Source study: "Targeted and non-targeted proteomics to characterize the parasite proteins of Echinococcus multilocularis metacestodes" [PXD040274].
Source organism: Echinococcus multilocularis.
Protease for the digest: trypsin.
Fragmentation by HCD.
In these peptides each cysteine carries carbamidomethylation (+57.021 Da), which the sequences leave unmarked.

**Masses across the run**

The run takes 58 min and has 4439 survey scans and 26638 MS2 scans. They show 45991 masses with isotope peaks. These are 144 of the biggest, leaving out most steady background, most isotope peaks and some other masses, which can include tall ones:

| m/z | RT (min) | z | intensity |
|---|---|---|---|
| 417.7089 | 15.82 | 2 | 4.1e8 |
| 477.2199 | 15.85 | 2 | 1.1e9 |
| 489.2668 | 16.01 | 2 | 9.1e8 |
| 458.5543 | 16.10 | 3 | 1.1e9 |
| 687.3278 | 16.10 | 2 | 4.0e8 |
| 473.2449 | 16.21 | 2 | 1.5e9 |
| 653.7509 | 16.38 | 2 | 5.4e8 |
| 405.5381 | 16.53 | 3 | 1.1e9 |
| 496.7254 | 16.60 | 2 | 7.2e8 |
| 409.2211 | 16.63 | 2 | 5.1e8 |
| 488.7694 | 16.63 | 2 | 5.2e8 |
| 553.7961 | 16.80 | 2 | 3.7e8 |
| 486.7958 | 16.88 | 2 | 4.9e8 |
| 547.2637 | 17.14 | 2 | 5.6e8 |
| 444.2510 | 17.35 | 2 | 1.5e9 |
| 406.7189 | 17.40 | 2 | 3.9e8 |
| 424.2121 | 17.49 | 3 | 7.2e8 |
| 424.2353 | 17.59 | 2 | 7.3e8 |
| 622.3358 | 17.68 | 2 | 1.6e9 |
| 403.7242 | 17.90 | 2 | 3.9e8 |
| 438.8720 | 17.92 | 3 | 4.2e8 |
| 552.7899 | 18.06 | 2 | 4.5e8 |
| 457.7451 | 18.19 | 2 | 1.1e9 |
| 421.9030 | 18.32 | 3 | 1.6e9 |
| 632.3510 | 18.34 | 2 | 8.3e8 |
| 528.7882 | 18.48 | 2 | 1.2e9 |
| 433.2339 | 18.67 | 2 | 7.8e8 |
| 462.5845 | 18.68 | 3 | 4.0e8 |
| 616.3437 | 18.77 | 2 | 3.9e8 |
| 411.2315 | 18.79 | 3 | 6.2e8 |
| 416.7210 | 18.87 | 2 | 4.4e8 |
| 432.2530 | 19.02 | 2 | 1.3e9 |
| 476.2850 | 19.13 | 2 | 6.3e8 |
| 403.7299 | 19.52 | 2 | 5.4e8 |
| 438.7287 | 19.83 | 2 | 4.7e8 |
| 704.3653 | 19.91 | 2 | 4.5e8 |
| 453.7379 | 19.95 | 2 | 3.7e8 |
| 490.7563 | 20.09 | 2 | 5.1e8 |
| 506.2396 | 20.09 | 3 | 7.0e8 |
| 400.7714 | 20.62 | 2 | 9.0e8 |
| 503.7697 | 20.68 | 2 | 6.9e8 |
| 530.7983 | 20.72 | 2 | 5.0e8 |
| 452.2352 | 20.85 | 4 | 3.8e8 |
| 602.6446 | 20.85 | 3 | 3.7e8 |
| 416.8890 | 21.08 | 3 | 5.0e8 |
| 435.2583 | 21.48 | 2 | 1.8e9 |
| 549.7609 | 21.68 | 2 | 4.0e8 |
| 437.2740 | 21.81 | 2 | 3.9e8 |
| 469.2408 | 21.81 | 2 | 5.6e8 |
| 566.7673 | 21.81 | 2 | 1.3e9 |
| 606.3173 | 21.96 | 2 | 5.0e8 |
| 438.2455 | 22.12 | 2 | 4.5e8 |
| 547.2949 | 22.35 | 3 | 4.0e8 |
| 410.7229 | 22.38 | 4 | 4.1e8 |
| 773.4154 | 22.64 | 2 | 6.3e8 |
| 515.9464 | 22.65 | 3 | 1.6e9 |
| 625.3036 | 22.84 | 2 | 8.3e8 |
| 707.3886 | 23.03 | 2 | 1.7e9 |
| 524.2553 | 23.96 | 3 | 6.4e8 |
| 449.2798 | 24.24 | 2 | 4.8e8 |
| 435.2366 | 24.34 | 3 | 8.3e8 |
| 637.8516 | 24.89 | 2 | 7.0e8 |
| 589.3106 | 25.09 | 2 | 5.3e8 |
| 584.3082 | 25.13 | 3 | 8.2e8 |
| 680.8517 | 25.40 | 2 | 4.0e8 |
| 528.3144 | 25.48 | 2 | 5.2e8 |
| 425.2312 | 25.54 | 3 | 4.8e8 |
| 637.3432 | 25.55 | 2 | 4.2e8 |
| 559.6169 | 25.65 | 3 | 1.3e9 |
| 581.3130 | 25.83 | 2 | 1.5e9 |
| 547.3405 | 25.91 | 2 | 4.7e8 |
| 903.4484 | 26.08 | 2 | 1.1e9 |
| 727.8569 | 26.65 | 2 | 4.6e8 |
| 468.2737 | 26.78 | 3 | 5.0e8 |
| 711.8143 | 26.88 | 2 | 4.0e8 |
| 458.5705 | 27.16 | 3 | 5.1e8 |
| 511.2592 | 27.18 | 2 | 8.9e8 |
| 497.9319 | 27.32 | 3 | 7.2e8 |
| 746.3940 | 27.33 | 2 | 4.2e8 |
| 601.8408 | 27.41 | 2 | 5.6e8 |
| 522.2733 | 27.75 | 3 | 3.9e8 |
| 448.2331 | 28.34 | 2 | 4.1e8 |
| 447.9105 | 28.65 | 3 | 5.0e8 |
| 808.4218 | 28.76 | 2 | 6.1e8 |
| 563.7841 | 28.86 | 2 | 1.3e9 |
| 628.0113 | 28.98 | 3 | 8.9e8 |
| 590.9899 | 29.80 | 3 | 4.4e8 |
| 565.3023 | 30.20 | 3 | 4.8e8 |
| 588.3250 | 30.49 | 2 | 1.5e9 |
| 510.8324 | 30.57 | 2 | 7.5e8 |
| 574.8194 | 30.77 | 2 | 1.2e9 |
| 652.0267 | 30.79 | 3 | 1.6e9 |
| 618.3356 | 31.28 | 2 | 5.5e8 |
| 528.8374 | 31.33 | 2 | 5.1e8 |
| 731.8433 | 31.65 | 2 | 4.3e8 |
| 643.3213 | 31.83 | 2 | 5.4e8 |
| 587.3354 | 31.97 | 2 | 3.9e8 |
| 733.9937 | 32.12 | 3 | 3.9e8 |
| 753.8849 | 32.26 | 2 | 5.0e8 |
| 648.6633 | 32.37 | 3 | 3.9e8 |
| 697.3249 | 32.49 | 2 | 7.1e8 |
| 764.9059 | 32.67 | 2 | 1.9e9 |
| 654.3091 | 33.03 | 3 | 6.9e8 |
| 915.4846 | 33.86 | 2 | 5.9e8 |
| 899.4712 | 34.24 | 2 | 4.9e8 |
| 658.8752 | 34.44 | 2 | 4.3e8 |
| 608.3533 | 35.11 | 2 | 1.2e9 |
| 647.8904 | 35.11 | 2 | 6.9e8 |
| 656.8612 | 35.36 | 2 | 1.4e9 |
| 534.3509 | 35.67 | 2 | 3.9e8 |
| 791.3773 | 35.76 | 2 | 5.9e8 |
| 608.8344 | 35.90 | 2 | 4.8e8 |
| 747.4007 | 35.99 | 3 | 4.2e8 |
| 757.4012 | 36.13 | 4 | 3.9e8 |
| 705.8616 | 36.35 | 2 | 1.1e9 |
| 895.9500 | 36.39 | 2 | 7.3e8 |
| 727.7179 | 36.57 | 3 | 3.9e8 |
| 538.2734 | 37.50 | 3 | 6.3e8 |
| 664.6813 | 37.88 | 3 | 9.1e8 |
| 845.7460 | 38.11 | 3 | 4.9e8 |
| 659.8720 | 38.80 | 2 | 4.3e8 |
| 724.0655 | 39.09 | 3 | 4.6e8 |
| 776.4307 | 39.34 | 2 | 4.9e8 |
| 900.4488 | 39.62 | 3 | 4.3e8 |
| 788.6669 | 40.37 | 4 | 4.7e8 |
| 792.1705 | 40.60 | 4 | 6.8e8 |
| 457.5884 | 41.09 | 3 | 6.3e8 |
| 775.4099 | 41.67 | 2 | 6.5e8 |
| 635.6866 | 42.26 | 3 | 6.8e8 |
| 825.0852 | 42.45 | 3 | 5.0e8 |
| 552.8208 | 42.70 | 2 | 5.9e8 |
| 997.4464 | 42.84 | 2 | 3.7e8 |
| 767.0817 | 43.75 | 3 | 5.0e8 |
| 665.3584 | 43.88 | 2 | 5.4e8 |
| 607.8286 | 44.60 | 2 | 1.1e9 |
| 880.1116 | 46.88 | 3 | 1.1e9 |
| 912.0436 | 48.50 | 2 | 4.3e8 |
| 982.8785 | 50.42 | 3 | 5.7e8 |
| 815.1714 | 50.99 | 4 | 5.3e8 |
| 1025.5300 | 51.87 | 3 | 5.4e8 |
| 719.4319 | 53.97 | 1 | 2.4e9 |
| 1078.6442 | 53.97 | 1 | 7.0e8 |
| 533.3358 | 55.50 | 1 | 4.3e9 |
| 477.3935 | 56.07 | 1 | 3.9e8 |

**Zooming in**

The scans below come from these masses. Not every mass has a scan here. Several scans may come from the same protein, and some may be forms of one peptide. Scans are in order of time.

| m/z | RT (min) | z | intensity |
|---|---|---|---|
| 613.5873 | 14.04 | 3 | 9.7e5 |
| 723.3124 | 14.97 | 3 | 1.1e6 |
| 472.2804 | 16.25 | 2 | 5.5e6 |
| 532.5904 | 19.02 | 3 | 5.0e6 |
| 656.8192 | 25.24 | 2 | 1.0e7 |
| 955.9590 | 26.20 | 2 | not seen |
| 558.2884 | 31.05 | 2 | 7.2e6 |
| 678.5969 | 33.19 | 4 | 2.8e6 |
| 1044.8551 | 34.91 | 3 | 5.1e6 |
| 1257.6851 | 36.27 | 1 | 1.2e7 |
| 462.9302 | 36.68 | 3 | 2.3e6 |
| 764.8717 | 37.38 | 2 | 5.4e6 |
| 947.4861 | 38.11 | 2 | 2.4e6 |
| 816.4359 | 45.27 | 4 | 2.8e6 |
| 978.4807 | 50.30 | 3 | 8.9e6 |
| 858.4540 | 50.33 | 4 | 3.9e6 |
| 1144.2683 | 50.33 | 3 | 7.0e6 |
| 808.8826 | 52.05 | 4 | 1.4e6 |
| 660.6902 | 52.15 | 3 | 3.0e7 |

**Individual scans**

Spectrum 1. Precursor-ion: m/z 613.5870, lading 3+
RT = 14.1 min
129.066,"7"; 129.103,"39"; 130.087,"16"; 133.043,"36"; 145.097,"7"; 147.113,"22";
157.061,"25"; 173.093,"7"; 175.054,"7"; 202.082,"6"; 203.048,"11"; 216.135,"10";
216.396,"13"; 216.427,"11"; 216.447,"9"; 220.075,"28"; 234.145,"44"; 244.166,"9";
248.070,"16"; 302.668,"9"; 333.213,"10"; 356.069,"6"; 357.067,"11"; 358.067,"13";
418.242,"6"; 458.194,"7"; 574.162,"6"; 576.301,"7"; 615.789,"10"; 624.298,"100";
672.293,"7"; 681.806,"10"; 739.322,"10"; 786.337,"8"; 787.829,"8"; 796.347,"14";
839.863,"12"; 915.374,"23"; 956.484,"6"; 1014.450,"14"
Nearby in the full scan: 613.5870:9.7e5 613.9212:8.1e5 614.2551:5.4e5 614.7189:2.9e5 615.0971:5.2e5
Peptide call: CSNDDPSDRTDNEVSK, probability 99%
Protein: RNA helicase (EmuJ_000793400, A0A068YDF3)
Fragment ions:
y1	147.113
y2	234.145
y3	333.213
y5	576.301
y11++	624.298
y12++	681.806
y13++	739.322
y14++	796.347
y15++	839.863
b2	248.070
y1-H2O	129.103
y1-NH3	130.087
y2-H2O	216.135
y11-NH3++	615.789
y14-NH3++	787.829
b5-H2O	574.162
a1	133.043
a2	220.075
SN internal	202.082
PSDRTD internal	672.293

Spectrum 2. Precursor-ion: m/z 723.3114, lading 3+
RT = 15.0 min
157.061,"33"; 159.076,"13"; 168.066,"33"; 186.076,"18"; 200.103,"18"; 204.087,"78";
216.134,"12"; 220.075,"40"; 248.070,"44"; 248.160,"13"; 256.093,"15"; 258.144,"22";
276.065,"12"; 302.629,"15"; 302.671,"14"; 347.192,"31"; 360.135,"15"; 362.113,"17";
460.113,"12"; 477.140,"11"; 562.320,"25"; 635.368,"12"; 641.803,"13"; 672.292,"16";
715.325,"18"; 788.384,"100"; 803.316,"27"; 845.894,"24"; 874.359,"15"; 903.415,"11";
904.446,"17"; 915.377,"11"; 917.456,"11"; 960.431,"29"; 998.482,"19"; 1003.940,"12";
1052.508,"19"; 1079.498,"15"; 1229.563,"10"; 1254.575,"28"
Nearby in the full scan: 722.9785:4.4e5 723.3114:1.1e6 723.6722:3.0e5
Peptide call: CSNDDPSDRTDNEVSKAEK with an M+1 precursor, probability 90%
Protein: RNA helicase (EmuJ_000793400, A0A068YDF3)
Fragment ions:
y3	347.192
y5	562.320
y14++	788.384
y15++	845.894
y16++	903.415
y17++	960.431
y18++	1003.940
b2	248.070
b3	362.113
b4	477.140
b14++	803.316
y2-H2O	258.144
b4-NH3	460.113
a2	220.075
SK internal	216.134
PSDRTD internal	672.292

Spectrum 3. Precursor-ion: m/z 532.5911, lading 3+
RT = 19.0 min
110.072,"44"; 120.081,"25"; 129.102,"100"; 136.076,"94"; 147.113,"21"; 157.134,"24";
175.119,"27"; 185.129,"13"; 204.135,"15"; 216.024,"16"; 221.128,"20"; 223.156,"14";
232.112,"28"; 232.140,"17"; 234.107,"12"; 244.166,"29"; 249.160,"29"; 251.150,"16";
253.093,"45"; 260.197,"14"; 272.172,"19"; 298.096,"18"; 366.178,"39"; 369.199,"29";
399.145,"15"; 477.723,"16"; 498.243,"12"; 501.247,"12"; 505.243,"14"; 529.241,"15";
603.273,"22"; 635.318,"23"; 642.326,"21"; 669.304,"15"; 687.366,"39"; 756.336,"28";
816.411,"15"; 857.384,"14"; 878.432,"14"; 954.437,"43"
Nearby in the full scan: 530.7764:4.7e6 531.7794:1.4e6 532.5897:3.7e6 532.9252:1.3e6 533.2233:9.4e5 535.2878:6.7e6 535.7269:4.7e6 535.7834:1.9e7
Peptide call: YLDHLPTSGNEHGR, probability 99%
Protein: fumarate hydratase (EmuJ_000256500, A0A087W2H9)
Fragment ions:
y1	175.119
y2	232.140
y3	369.199
y4	498.243
y6	669.304
y7	756.336
y8	857.384
y9	954.437
y9++	477.723
b4	529.241
b5	642.326
a2	249.160
a4	501.247
LDH internal	366.178
imm(H)	110.072
imm(Y)	136.076

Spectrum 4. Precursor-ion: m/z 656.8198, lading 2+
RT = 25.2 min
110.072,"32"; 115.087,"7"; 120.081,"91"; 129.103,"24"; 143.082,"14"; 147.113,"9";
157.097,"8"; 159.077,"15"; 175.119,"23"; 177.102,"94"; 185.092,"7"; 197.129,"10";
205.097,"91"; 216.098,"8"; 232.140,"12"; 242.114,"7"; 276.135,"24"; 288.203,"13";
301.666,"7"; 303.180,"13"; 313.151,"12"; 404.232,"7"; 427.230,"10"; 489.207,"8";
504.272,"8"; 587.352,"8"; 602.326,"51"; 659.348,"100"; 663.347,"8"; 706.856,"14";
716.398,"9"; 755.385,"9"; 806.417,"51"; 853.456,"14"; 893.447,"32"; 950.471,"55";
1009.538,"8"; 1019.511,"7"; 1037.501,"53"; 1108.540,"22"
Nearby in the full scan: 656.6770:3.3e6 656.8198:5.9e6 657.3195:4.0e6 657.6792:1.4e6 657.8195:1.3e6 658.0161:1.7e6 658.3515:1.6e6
Peptide call: GFASGSFGPTTAGR, probability 99%
Protein: fumarate hydratase (EmuJ_000256500, A0A087W2H9)
Fragment ions:
y1	175.119
y2	232.140
y3	303.180
y6	602.326
y7	659.348
y8	806.417
y9	893.447
y10	950.471
y11	1037.501
y12	1108.540
b2	205.097
b3	276.135
b6-H2O	489.207
a2	177.102
AS internal	159.077
ASG internal	216.098
imm(F)	120.081

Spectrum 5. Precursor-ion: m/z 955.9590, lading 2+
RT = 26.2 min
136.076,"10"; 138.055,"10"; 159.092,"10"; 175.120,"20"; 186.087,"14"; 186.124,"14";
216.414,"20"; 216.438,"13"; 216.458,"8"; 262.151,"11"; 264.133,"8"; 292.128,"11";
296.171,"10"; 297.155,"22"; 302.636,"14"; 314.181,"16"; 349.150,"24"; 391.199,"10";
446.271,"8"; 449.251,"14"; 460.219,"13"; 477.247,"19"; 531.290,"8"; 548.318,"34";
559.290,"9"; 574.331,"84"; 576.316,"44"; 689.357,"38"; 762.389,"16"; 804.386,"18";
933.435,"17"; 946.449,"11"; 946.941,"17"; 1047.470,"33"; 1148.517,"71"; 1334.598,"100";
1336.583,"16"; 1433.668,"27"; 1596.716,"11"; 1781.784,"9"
Peptide call: KGQYVWTNEDDGAALSR with an M+1 precursor, probability 99%
Protein: fumarate hydratase (EmuJ_000256500, A0A087W2H9)
Fragment ions:
y1	175.120
y2	262.151
y4	446.271
y6	574.331
y7	689.357
y8	804.386
y9	933.435
y10	1047.470
y11	1148.517
y12	1334.598
y13	1433.668
y14	1596.716
b2	186.124
b3	314.181
b4	477.247
b5	576.316
b6	762.389
b11	1336.583
b3-H2O	296.171
b3-NH3	297.155
b4-NH3	460.219
b5-NH3	559.290
a4	449.251
a5	548.318
precursor-H2O++	946.449
precursor-NH3++	946.941
GQ internal	186.087
QY-CO internal	264.133
QY internal	292.128
GQY internal	349.150
QYV internal	391.199
imm(Y)	136.076
imm(W)	159.092

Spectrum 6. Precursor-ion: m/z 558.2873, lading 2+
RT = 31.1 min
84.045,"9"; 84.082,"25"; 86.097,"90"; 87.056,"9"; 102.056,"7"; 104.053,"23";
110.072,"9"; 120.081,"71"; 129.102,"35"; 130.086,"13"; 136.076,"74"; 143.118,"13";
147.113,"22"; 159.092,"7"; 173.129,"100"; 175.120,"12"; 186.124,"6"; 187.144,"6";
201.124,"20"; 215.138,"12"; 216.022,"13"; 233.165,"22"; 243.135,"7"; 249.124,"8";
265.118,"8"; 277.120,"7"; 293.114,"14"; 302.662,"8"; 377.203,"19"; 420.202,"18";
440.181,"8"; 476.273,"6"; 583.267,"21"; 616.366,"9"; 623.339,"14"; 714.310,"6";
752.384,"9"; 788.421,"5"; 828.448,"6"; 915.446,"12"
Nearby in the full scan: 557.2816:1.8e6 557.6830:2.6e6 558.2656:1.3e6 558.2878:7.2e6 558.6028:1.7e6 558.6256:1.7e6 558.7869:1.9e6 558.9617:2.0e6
Peptide call: SLYEFVTEK, probability 99%
Protein: fumarate hydratase (EmuJ_000256500, A0A087W2H9)
Fragment ions:
y1	147.113
y3	377.203
y4	476.273
y5	623.339
y6	752.384
y7	915.446
b2	201.124
y1-H2O	129.102
y1-NH3	130.086
a2	173.129
EF-CO internal	249.124
YE-CO internal	265.118
EF internal	277.120
YE internal	293.114
YEF internal	440.181
imm(E-H2O)	84.045
imm(K-NH3)	84.082
imm(L/I)	86.097
imm(E)	102.056
imm(F)	120.081
imm(Y)	136.076
Further peaks fit a co-eluting peptide: KVGEVTVDMMYGGMR, 3+, precursor 558.27. Ions: y1 175.120, y4 420.202, y5 583.267, y6 714.310, b8 828.448

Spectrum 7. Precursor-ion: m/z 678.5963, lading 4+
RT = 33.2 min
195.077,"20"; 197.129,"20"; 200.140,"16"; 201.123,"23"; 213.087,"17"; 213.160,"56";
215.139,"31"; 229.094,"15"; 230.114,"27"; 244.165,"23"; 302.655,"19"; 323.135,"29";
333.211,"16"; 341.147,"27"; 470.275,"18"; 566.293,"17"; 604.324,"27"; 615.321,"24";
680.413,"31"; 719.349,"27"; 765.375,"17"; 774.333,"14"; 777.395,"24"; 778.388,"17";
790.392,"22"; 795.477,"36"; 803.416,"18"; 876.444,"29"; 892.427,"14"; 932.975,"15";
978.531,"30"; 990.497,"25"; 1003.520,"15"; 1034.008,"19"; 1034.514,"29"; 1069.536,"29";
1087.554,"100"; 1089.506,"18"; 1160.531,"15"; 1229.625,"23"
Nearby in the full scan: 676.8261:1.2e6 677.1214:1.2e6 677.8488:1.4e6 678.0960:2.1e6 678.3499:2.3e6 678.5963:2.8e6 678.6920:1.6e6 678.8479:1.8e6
Peptide call: LVETQASDIEMLREDPSNPLHSVK with an M+3 precursor, probability 90%
Protein: RNA helicase (EmuJ_000793400, A0A068YDF3)
Fragment ions:
y3	333.211
y4	470.275
y6	680.413
y9	978.531
y15++	876.444
y16++	932.975
y17++	990.497
y18++	1034.008
y19++	1069.536
b2	213.160
y14-NH3++	803.416
y18++ isotope	1034.514

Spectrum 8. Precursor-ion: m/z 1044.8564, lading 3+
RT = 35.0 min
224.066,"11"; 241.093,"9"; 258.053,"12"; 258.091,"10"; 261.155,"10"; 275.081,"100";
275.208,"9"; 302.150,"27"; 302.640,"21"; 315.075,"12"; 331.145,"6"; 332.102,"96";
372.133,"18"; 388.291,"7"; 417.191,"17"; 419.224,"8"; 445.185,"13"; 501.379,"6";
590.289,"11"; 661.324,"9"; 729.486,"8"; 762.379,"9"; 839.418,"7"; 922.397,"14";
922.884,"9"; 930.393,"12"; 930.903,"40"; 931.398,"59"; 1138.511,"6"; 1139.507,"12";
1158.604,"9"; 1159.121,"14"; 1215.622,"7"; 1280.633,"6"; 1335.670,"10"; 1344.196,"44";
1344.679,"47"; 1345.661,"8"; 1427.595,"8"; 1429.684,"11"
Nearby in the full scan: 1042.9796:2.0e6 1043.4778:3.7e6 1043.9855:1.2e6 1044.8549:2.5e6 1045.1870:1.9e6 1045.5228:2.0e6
Peptide call: not identified

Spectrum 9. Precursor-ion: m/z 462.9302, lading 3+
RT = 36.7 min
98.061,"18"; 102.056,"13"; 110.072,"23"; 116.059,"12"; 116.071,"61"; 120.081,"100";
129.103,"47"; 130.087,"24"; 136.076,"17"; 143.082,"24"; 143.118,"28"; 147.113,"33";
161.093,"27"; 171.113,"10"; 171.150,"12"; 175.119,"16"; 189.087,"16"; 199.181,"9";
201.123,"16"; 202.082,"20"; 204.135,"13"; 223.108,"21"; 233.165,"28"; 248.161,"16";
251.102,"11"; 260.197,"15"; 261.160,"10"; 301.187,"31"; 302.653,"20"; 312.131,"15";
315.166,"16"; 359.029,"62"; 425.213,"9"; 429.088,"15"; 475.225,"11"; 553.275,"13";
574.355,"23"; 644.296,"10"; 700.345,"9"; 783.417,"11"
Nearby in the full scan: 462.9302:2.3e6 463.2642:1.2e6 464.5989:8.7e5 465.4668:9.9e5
Peptide call: SSHLQFLSNILK, probability 99%
Protein: fumarate hydratase (EmuJ_000256500, A0A087W2H9)
Fragment ions:
y1	147.113
y2	260.197
y5	574.355
b3	312.131
b4	425.213
b5	553.275
b6	700.345
y1-H2O	129.103
y1-NH3	130.087
LSN internal	315.166
imm(H)	110.072
imm(F)	120.081

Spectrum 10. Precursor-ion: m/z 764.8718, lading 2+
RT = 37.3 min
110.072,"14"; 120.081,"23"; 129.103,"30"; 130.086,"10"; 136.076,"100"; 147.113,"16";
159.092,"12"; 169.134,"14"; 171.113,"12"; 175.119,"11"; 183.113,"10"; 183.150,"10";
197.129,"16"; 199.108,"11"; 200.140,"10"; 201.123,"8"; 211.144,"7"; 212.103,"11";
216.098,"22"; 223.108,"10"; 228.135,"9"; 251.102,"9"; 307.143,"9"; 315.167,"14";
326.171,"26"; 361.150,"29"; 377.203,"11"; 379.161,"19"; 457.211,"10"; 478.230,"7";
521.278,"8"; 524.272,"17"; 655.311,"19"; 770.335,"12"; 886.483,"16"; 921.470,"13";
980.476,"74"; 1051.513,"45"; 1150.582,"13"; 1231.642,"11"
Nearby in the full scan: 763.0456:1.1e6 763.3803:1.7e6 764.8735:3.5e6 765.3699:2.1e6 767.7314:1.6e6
Peptide call: YSQVAPLDMFTEK, probability 99%
Protein: fumarate hydratase (EmuJ_000256500, A0A087W2H9)
Fragment ions:
y1	147.113
y3	377.203
y4	524.272
y5	655.311
y6	770.335
y8	980.476
y9	1051.513
y10	1150.582
b2	251.102
b3	379.161
b4	478.230
y1-H2O	129.103
y1-NH3	130.086
b3-H2O	361.150
a2	223.108
VA internal	171.113
PL-CO internal	183.150
QV-CO internal	200.140
PL internal	211.144
SQ internal	216.098
QV internal	228.135
SQV internal	315.167
PLD internal	326.171
PLDM internal	457.211
imm(F)	120.081
imm(Y)	136.076

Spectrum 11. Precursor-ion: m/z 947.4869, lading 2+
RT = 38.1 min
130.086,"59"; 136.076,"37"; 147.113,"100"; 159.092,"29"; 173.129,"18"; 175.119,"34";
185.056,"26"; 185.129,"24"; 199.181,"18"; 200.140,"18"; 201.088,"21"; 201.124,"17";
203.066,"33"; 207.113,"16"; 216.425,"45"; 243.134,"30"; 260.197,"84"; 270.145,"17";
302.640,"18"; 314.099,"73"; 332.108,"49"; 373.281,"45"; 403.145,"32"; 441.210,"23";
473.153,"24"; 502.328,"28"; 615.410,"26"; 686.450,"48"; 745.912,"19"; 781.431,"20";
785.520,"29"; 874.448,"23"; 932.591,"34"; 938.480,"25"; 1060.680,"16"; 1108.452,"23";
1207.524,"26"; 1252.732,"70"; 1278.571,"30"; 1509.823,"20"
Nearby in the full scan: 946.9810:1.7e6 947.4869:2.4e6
Peptide call: DSEASNNDKFVALELLK with an M+1 precursor, probability 99%
Protein: fumarate hydratase (EmuJ_000256500, A0A087W2H9)
Fragment ions:
y1	147.113
y2	260.197
y3	373.281
y4	502.328
y5	615.410
y6	686.450
y7	785.520
y8	932.591
y9	1060.680
y13++	745.912
y14++	781.431
b2	203.066
b3	332.108
b4	403.145
b10	1108.452
b11	1207.524
b12	1278.571
y1-NH3	130.086
b2-H2O	185.056
b3-H2O	314.099
precursor-NH3++	938.480
AL internal	185.129
EA internal	201.088
LE internal	243.134

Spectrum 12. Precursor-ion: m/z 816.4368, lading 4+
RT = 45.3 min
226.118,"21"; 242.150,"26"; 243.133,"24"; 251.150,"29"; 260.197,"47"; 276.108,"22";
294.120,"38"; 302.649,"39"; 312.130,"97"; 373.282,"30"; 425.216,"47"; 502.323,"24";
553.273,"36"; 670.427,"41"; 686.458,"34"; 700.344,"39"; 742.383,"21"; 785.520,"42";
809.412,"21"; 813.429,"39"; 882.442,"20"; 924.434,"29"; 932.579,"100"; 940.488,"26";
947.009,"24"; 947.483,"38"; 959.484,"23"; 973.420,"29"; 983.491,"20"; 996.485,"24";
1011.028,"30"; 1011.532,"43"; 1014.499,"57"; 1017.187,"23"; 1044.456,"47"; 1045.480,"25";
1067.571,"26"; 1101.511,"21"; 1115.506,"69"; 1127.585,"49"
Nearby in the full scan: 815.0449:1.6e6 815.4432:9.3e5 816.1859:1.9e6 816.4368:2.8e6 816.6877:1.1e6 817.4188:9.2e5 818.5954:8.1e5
Peptide call: SSHLQFLSNILKDSEASNNDKFVALELLK with an M+2 precursor, probability 85%
Protein: fumarate hydratase (EmuJ_000256500, A0A087W2H9)
Fragment ions:
y2	260.197
y3	373.282
y4	502.323
y7	785.520
y8	932.579
y18++	1011.028
y19++	1067.571
b3	312.130
b4	425.216
b5	553.273
b6	700.344
b7	813.429
b9	1014.499
b10	1127.585
b3-H2O	294.120
b8-H2O	882.442
b9-H2O	996.485
LQ internal	242.150
LE internal	243.133
HL internal	251.150
y18++ isotope	1011.532

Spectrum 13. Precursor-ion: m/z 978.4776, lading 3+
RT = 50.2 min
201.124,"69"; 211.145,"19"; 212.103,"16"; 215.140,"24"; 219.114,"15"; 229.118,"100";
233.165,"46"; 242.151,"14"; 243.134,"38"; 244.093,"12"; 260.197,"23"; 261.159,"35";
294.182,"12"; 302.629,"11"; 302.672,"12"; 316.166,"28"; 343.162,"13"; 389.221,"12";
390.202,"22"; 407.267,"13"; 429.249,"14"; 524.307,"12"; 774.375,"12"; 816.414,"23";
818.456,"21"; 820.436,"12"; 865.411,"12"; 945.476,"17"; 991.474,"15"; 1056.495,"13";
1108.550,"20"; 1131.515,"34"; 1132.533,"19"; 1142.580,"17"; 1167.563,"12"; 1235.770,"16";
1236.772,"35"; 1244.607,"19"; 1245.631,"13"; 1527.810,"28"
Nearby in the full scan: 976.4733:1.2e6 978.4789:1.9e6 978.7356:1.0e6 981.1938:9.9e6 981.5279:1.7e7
Peptide call: VEVENFPAFIVVDDKGNDFFDEFKL, probability 90%
Protein: fumarate hydratase (EmuJ_000256500, A0A087W2H9)
Fragment ions:
y2	260.197
y3	407.267
y7	945.476
y19++	1108.550
b2	229.118
b11	1245.631
a2	201.124
FPA internal	316.166
VEN internal	343.162
PAFI internal	429.249

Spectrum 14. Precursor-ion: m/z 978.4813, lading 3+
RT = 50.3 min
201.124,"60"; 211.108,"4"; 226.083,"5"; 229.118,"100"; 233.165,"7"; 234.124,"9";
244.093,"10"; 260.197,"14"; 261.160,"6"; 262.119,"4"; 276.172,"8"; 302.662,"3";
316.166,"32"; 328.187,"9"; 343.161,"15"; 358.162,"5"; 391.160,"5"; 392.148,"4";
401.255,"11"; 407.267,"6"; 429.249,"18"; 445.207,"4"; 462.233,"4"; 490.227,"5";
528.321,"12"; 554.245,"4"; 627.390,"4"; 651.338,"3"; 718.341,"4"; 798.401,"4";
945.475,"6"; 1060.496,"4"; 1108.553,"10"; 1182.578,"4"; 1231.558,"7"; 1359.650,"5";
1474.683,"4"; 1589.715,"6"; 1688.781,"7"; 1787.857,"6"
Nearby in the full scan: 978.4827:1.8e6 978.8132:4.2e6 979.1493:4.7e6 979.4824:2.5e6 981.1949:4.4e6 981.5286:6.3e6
The same precursor as scan 13 and at about the same time. Shared peaks include scan 13's b2, y2, y3, y7 and y19++.
Peptide call: VEVENFPAFIVVDDKGNDFFDEFKL, probability 99%
Protein: fumarate hydratase (EmuJ_000256500, A0A087W2H9)
Fragment ions:
y2	260.197
y3	407.267
y5	651.338
y6	798.401
y7	945.475
y8	1060.496
y10	1231.558
y11	1359.650
y12	1474.683
y13	1589.715
y14	1688.781
y15	1787.857
y19++	1108.553
b2	229.118
b3	328.187
b6	718.341
b2-H2O	211.108
b5-NH3	554.245
a2	201.124
EN-H2O internal	226.083
FI-CO internal	233.165
NF-CO internal	234.124
EN internal	244.093
FI internal	261.160
NF internal	262.119
FK internal	276.172
FPA internal	316.166
VEN internal	343.161
EVE internal	358.162
ENF internal	391.160
FDE internal	392.148
PAFI internal	429.249
VENF internal	490.227
PAFIV internal	528.321
PAFIVV internal	627.390

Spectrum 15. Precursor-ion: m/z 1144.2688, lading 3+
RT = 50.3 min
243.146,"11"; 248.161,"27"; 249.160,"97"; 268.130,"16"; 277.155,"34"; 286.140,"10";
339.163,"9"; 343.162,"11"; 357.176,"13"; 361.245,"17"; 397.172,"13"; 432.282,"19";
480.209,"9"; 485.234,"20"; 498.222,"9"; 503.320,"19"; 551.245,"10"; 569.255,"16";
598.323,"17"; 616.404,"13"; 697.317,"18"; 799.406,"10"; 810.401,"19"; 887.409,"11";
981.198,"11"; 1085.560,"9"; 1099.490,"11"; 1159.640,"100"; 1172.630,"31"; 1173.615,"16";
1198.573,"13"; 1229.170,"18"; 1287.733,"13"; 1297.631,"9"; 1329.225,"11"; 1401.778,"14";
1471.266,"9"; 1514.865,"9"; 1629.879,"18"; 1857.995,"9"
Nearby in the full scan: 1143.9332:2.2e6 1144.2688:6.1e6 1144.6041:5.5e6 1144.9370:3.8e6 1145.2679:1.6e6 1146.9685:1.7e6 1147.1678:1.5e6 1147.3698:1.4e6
Peptide call: YLPDPSTAQLSSDVVNIDLNKPMSEVLAALTK with an M+1 precursor, probability 90%
Protein: fumarate hydratase (EmuJ_000256500, A0A087W2H9)
Fragment ions:
y2	248.161
y3	361.245
y4	432.282
y5	503.320
y6	616.404
y11	1159.640
y12	1287.733
y13	1401.778
y14	1514.865
y15	1629.879
y22++	1172.630
y23++	1229.170
b2	277.155
a2	249.160
NK internal	243.146
PST-H2O internal	268.130
PST internal	286.140
NID internal	343.162
PSTA internal	357.176
PDPS internal	397.172
PSTAQ internal	485.234
PDPST internal	498.222
PDPSTA internal	569.255
PSTAQL internal	598.323

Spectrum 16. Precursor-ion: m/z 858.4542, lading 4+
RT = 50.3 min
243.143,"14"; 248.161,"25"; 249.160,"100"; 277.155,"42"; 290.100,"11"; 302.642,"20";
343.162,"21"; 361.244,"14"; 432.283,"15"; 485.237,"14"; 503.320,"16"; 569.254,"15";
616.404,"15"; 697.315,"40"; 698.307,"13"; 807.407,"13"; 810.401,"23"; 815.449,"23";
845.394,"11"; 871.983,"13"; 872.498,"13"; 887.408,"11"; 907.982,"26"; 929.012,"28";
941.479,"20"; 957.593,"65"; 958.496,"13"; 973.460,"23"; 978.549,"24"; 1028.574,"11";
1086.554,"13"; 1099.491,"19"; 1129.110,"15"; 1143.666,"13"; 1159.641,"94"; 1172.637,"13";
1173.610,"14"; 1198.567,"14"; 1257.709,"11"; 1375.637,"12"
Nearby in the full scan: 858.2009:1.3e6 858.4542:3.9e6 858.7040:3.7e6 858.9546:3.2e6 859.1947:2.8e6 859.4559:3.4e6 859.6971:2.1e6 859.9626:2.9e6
Peptide call: YLPDPSTAQLSSDVVNIDLNKPMSEVLAALTK with an M+1 precursor, probability 99%
Protein: fumarate hydratase (EmuJ_000256500, A0A087W2H9)
Fragment ions:
y2	248.161
y3	361.244
y4	432.283
y5	503.320
y6	616.404
y11	1159.641
y15++	815.449
y17++	929.012
y18++	978.549
y21++	1129.110
y22++	1172.637
b2	277.155
b9	973.460
b10	1086.554
b13	1375.637
a2	249.160
NK internal	243.143
SSD internal	290.100
NID internal	343.162
PSTAQ internal	485.237
PDPSTA internal	569.254

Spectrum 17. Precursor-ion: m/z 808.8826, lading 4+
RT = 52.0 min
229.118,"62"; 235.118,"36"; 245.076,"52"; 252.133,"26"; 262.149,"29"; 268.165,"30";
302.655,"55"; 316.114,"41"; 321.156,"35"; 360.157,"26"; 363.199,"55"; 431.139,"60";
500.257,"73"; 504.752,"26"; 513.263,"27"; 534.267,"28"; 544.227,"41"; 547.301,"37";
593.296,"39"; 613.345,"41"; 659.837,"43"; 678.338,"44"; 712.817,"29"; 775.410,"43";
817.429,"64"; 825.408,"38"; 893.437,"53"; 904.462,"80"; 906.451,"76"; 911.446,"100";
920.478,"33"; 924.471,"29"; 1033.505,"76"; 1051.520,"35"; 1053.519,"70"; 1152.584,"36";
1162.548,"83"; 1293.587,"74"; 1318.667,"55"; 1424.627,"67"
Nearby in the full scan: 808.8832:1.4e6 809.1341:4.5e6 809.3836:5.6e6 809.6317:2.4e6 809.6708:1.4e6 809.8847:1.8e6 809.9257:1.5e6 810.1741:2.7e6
Peptide call: LDPHALQMFVLDEADIMMEESGFLHTSR, probability 99%
Protein: RNA helicase (EmuJ_000793400, A0A068YDF3)
Fragment ions:
y2	262.149
y3	363.199
y4	500.257
y5	613.345
y7	817.429
y8	904.462
y9	1033.505
y10	1162.548
y11	1293.587
y12	1424.627
y12++	712.817
b2	229.118
b5	534.267
b7	775.410
b8	906.451
b9	1053.519
b10	1152.584
PH internal	235.118
DE internal	245.076
DEA internal	316.114
DIM internal	360.157
DEAD internal	431.139
PHALQ internal	547.301
PHALQM internal	678.338

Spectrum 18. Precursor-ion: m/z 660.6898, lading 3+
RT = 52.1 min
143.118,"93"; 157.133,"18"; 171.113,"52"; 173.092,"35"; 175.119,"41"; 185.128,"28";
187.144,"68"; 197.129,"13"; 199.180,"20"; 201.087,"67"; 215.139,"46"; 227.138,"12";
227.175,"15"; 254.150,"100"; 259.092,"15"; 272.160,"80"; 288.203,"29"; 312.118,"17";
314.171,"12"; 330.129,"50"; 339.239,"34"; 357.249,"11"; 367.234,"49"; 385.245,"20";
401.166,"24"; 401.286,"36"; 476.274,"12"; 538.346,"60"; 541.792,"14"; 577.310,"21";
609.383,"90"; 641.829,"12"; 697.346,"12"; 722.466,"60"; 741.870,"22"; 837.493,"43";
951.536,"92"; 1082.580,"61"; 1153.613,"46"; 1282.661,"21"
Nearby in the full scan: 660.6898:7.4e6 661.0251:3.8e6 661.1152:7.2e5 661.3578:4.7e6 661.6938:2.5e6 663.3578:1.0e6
Peptide call: GLTLLAEEAMNDIAHLLR, probability 99%
Protein: fumarate hydratase (EmuJ_000256500, A0A087W2H9)
Fragment ions:
y1	175.119
y2	288.203
y3	401.286
y4	538.346
y5	609.383
y6	722.466
y7	837.493
y8	951.536
y8++	476.274
y9	1082.580
y9++	541.792
y10	1153.613
y10++	577.310
y11	1282.661
y11++	641.829
y13++	741.870
b2	171.113
b3	272.160
b4	385.245
y12-H2O++	697.346
b3-H2O	254.150
b4-H2O	367.234
a2	143.118
a4	357.249
LA-CO internal	157.133
AE-CO internal	173.092
LA internal	185.128
LT-CO internal	187.144
LT-H2O internal	197.129
LL-CO internal	199.180
AE internal	201.087
LT internal	215.139
LL internal	227.175
EE internal	259.092
AEE-H2O internal	312.118
LAE internal	314.171
AEE internal	330.129
AEEA internal	401.166

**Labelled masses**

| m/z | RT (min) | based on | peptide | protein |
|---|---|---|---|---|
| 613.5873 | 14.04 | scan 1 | CSNDDPSDRTDNEVSK | RNA helicase (A0A068YDF3) |
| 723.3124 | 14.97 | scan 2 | CSNDDPSDRTDNEVSKAEK with an M+1 precursor | RNA helicase (A0A068YDF3) |
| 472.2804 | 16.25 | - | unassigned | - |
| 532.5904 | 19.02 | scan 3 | YLDHLPTSGNEHGR | fumarate hydratase (A0A087W2H9) |
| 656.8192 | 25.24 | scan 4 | GFASGSFGPTTAGR | fumarate hydratase (A0A087W2H9) |
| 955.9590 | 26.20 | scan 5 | KGQYVWTNEDDGAALSR with an M+1 precursor | fumarate hydratase (A0A087W2H9) |
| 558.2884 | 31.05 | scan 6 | SLYEFVTEK | fumarate hydratase (A0A087W2H9) |
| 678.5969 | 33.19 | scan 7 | LVETQASDIEMLREDPSNPLHSVK with an M+3 precursor | RNA helicase (A0A068YDF3) |
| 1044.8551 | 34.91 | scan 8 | unassigned | - |
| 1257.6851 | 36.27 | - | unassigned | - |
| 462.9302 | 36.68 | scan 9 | SSHLQFLSNILK | fumarate hydratase (A0A087W2H9) |
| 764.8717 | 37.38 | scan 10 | YSQVAPLDMFTEK | fumarate hydratase (A0A087W2H9) |
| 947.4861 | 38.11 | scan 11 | DSEASNNDKFVALELLK with an M+1 precursor | fumarate hydratase (A0A087W2H9) |
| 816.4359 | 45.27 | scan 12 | SSHLQFLSNILKDSEASNNDKFVALELLK with an M+2 precursor | fumarate hydratase (A0A087W2H9) |
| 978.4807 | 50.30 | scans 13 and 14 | VEVENFPAFIVVDDKGNDFFDEFKL | fumarate hydratase (A0A087W2H9) |
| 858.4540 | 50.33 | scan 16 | YLPDPSTAQLSSDVVNIDLNKPMSEVLAALTK with an M+1 precursor | fumarate hydratase (A0A087W2H9) |
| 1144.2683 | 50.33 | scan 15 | YLPDPSTAQLSSDVVNIDLNKPMSEVLAALTK with an M+1 precursor | fumarate hydratase (A0A087W2H9) |
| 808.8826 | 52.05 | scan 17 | LDPHALQMFVLDEADIMMEESGFLHTSR | RNA helicase (A0A068YDF3) |
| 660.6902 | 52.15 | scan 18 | GLTLLAEEAMNDIAHLLR | fumarate hydratase (A0A087W2H9) |

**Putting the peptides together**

- Scans 1, 2, 7 and 17: 4 peptides of RNA helicase (EmuJ_000793400, A0A068YDF3). These scans cover residues 53-71, 82-105 and 248-275 of its 490 residues.
- Scans 3, 4, 5, 6, 9, 10, 11, 12, 13, 14, 15, 16 and 18: 11 peptides of fumarate hydratase (EmuJ_000256500, A0A087W2H9). These scans cover residues 69-115, 140-156, 169-181, 230-238, 275-288, 368-399, 453-466 and 539-563 of its 563 residues.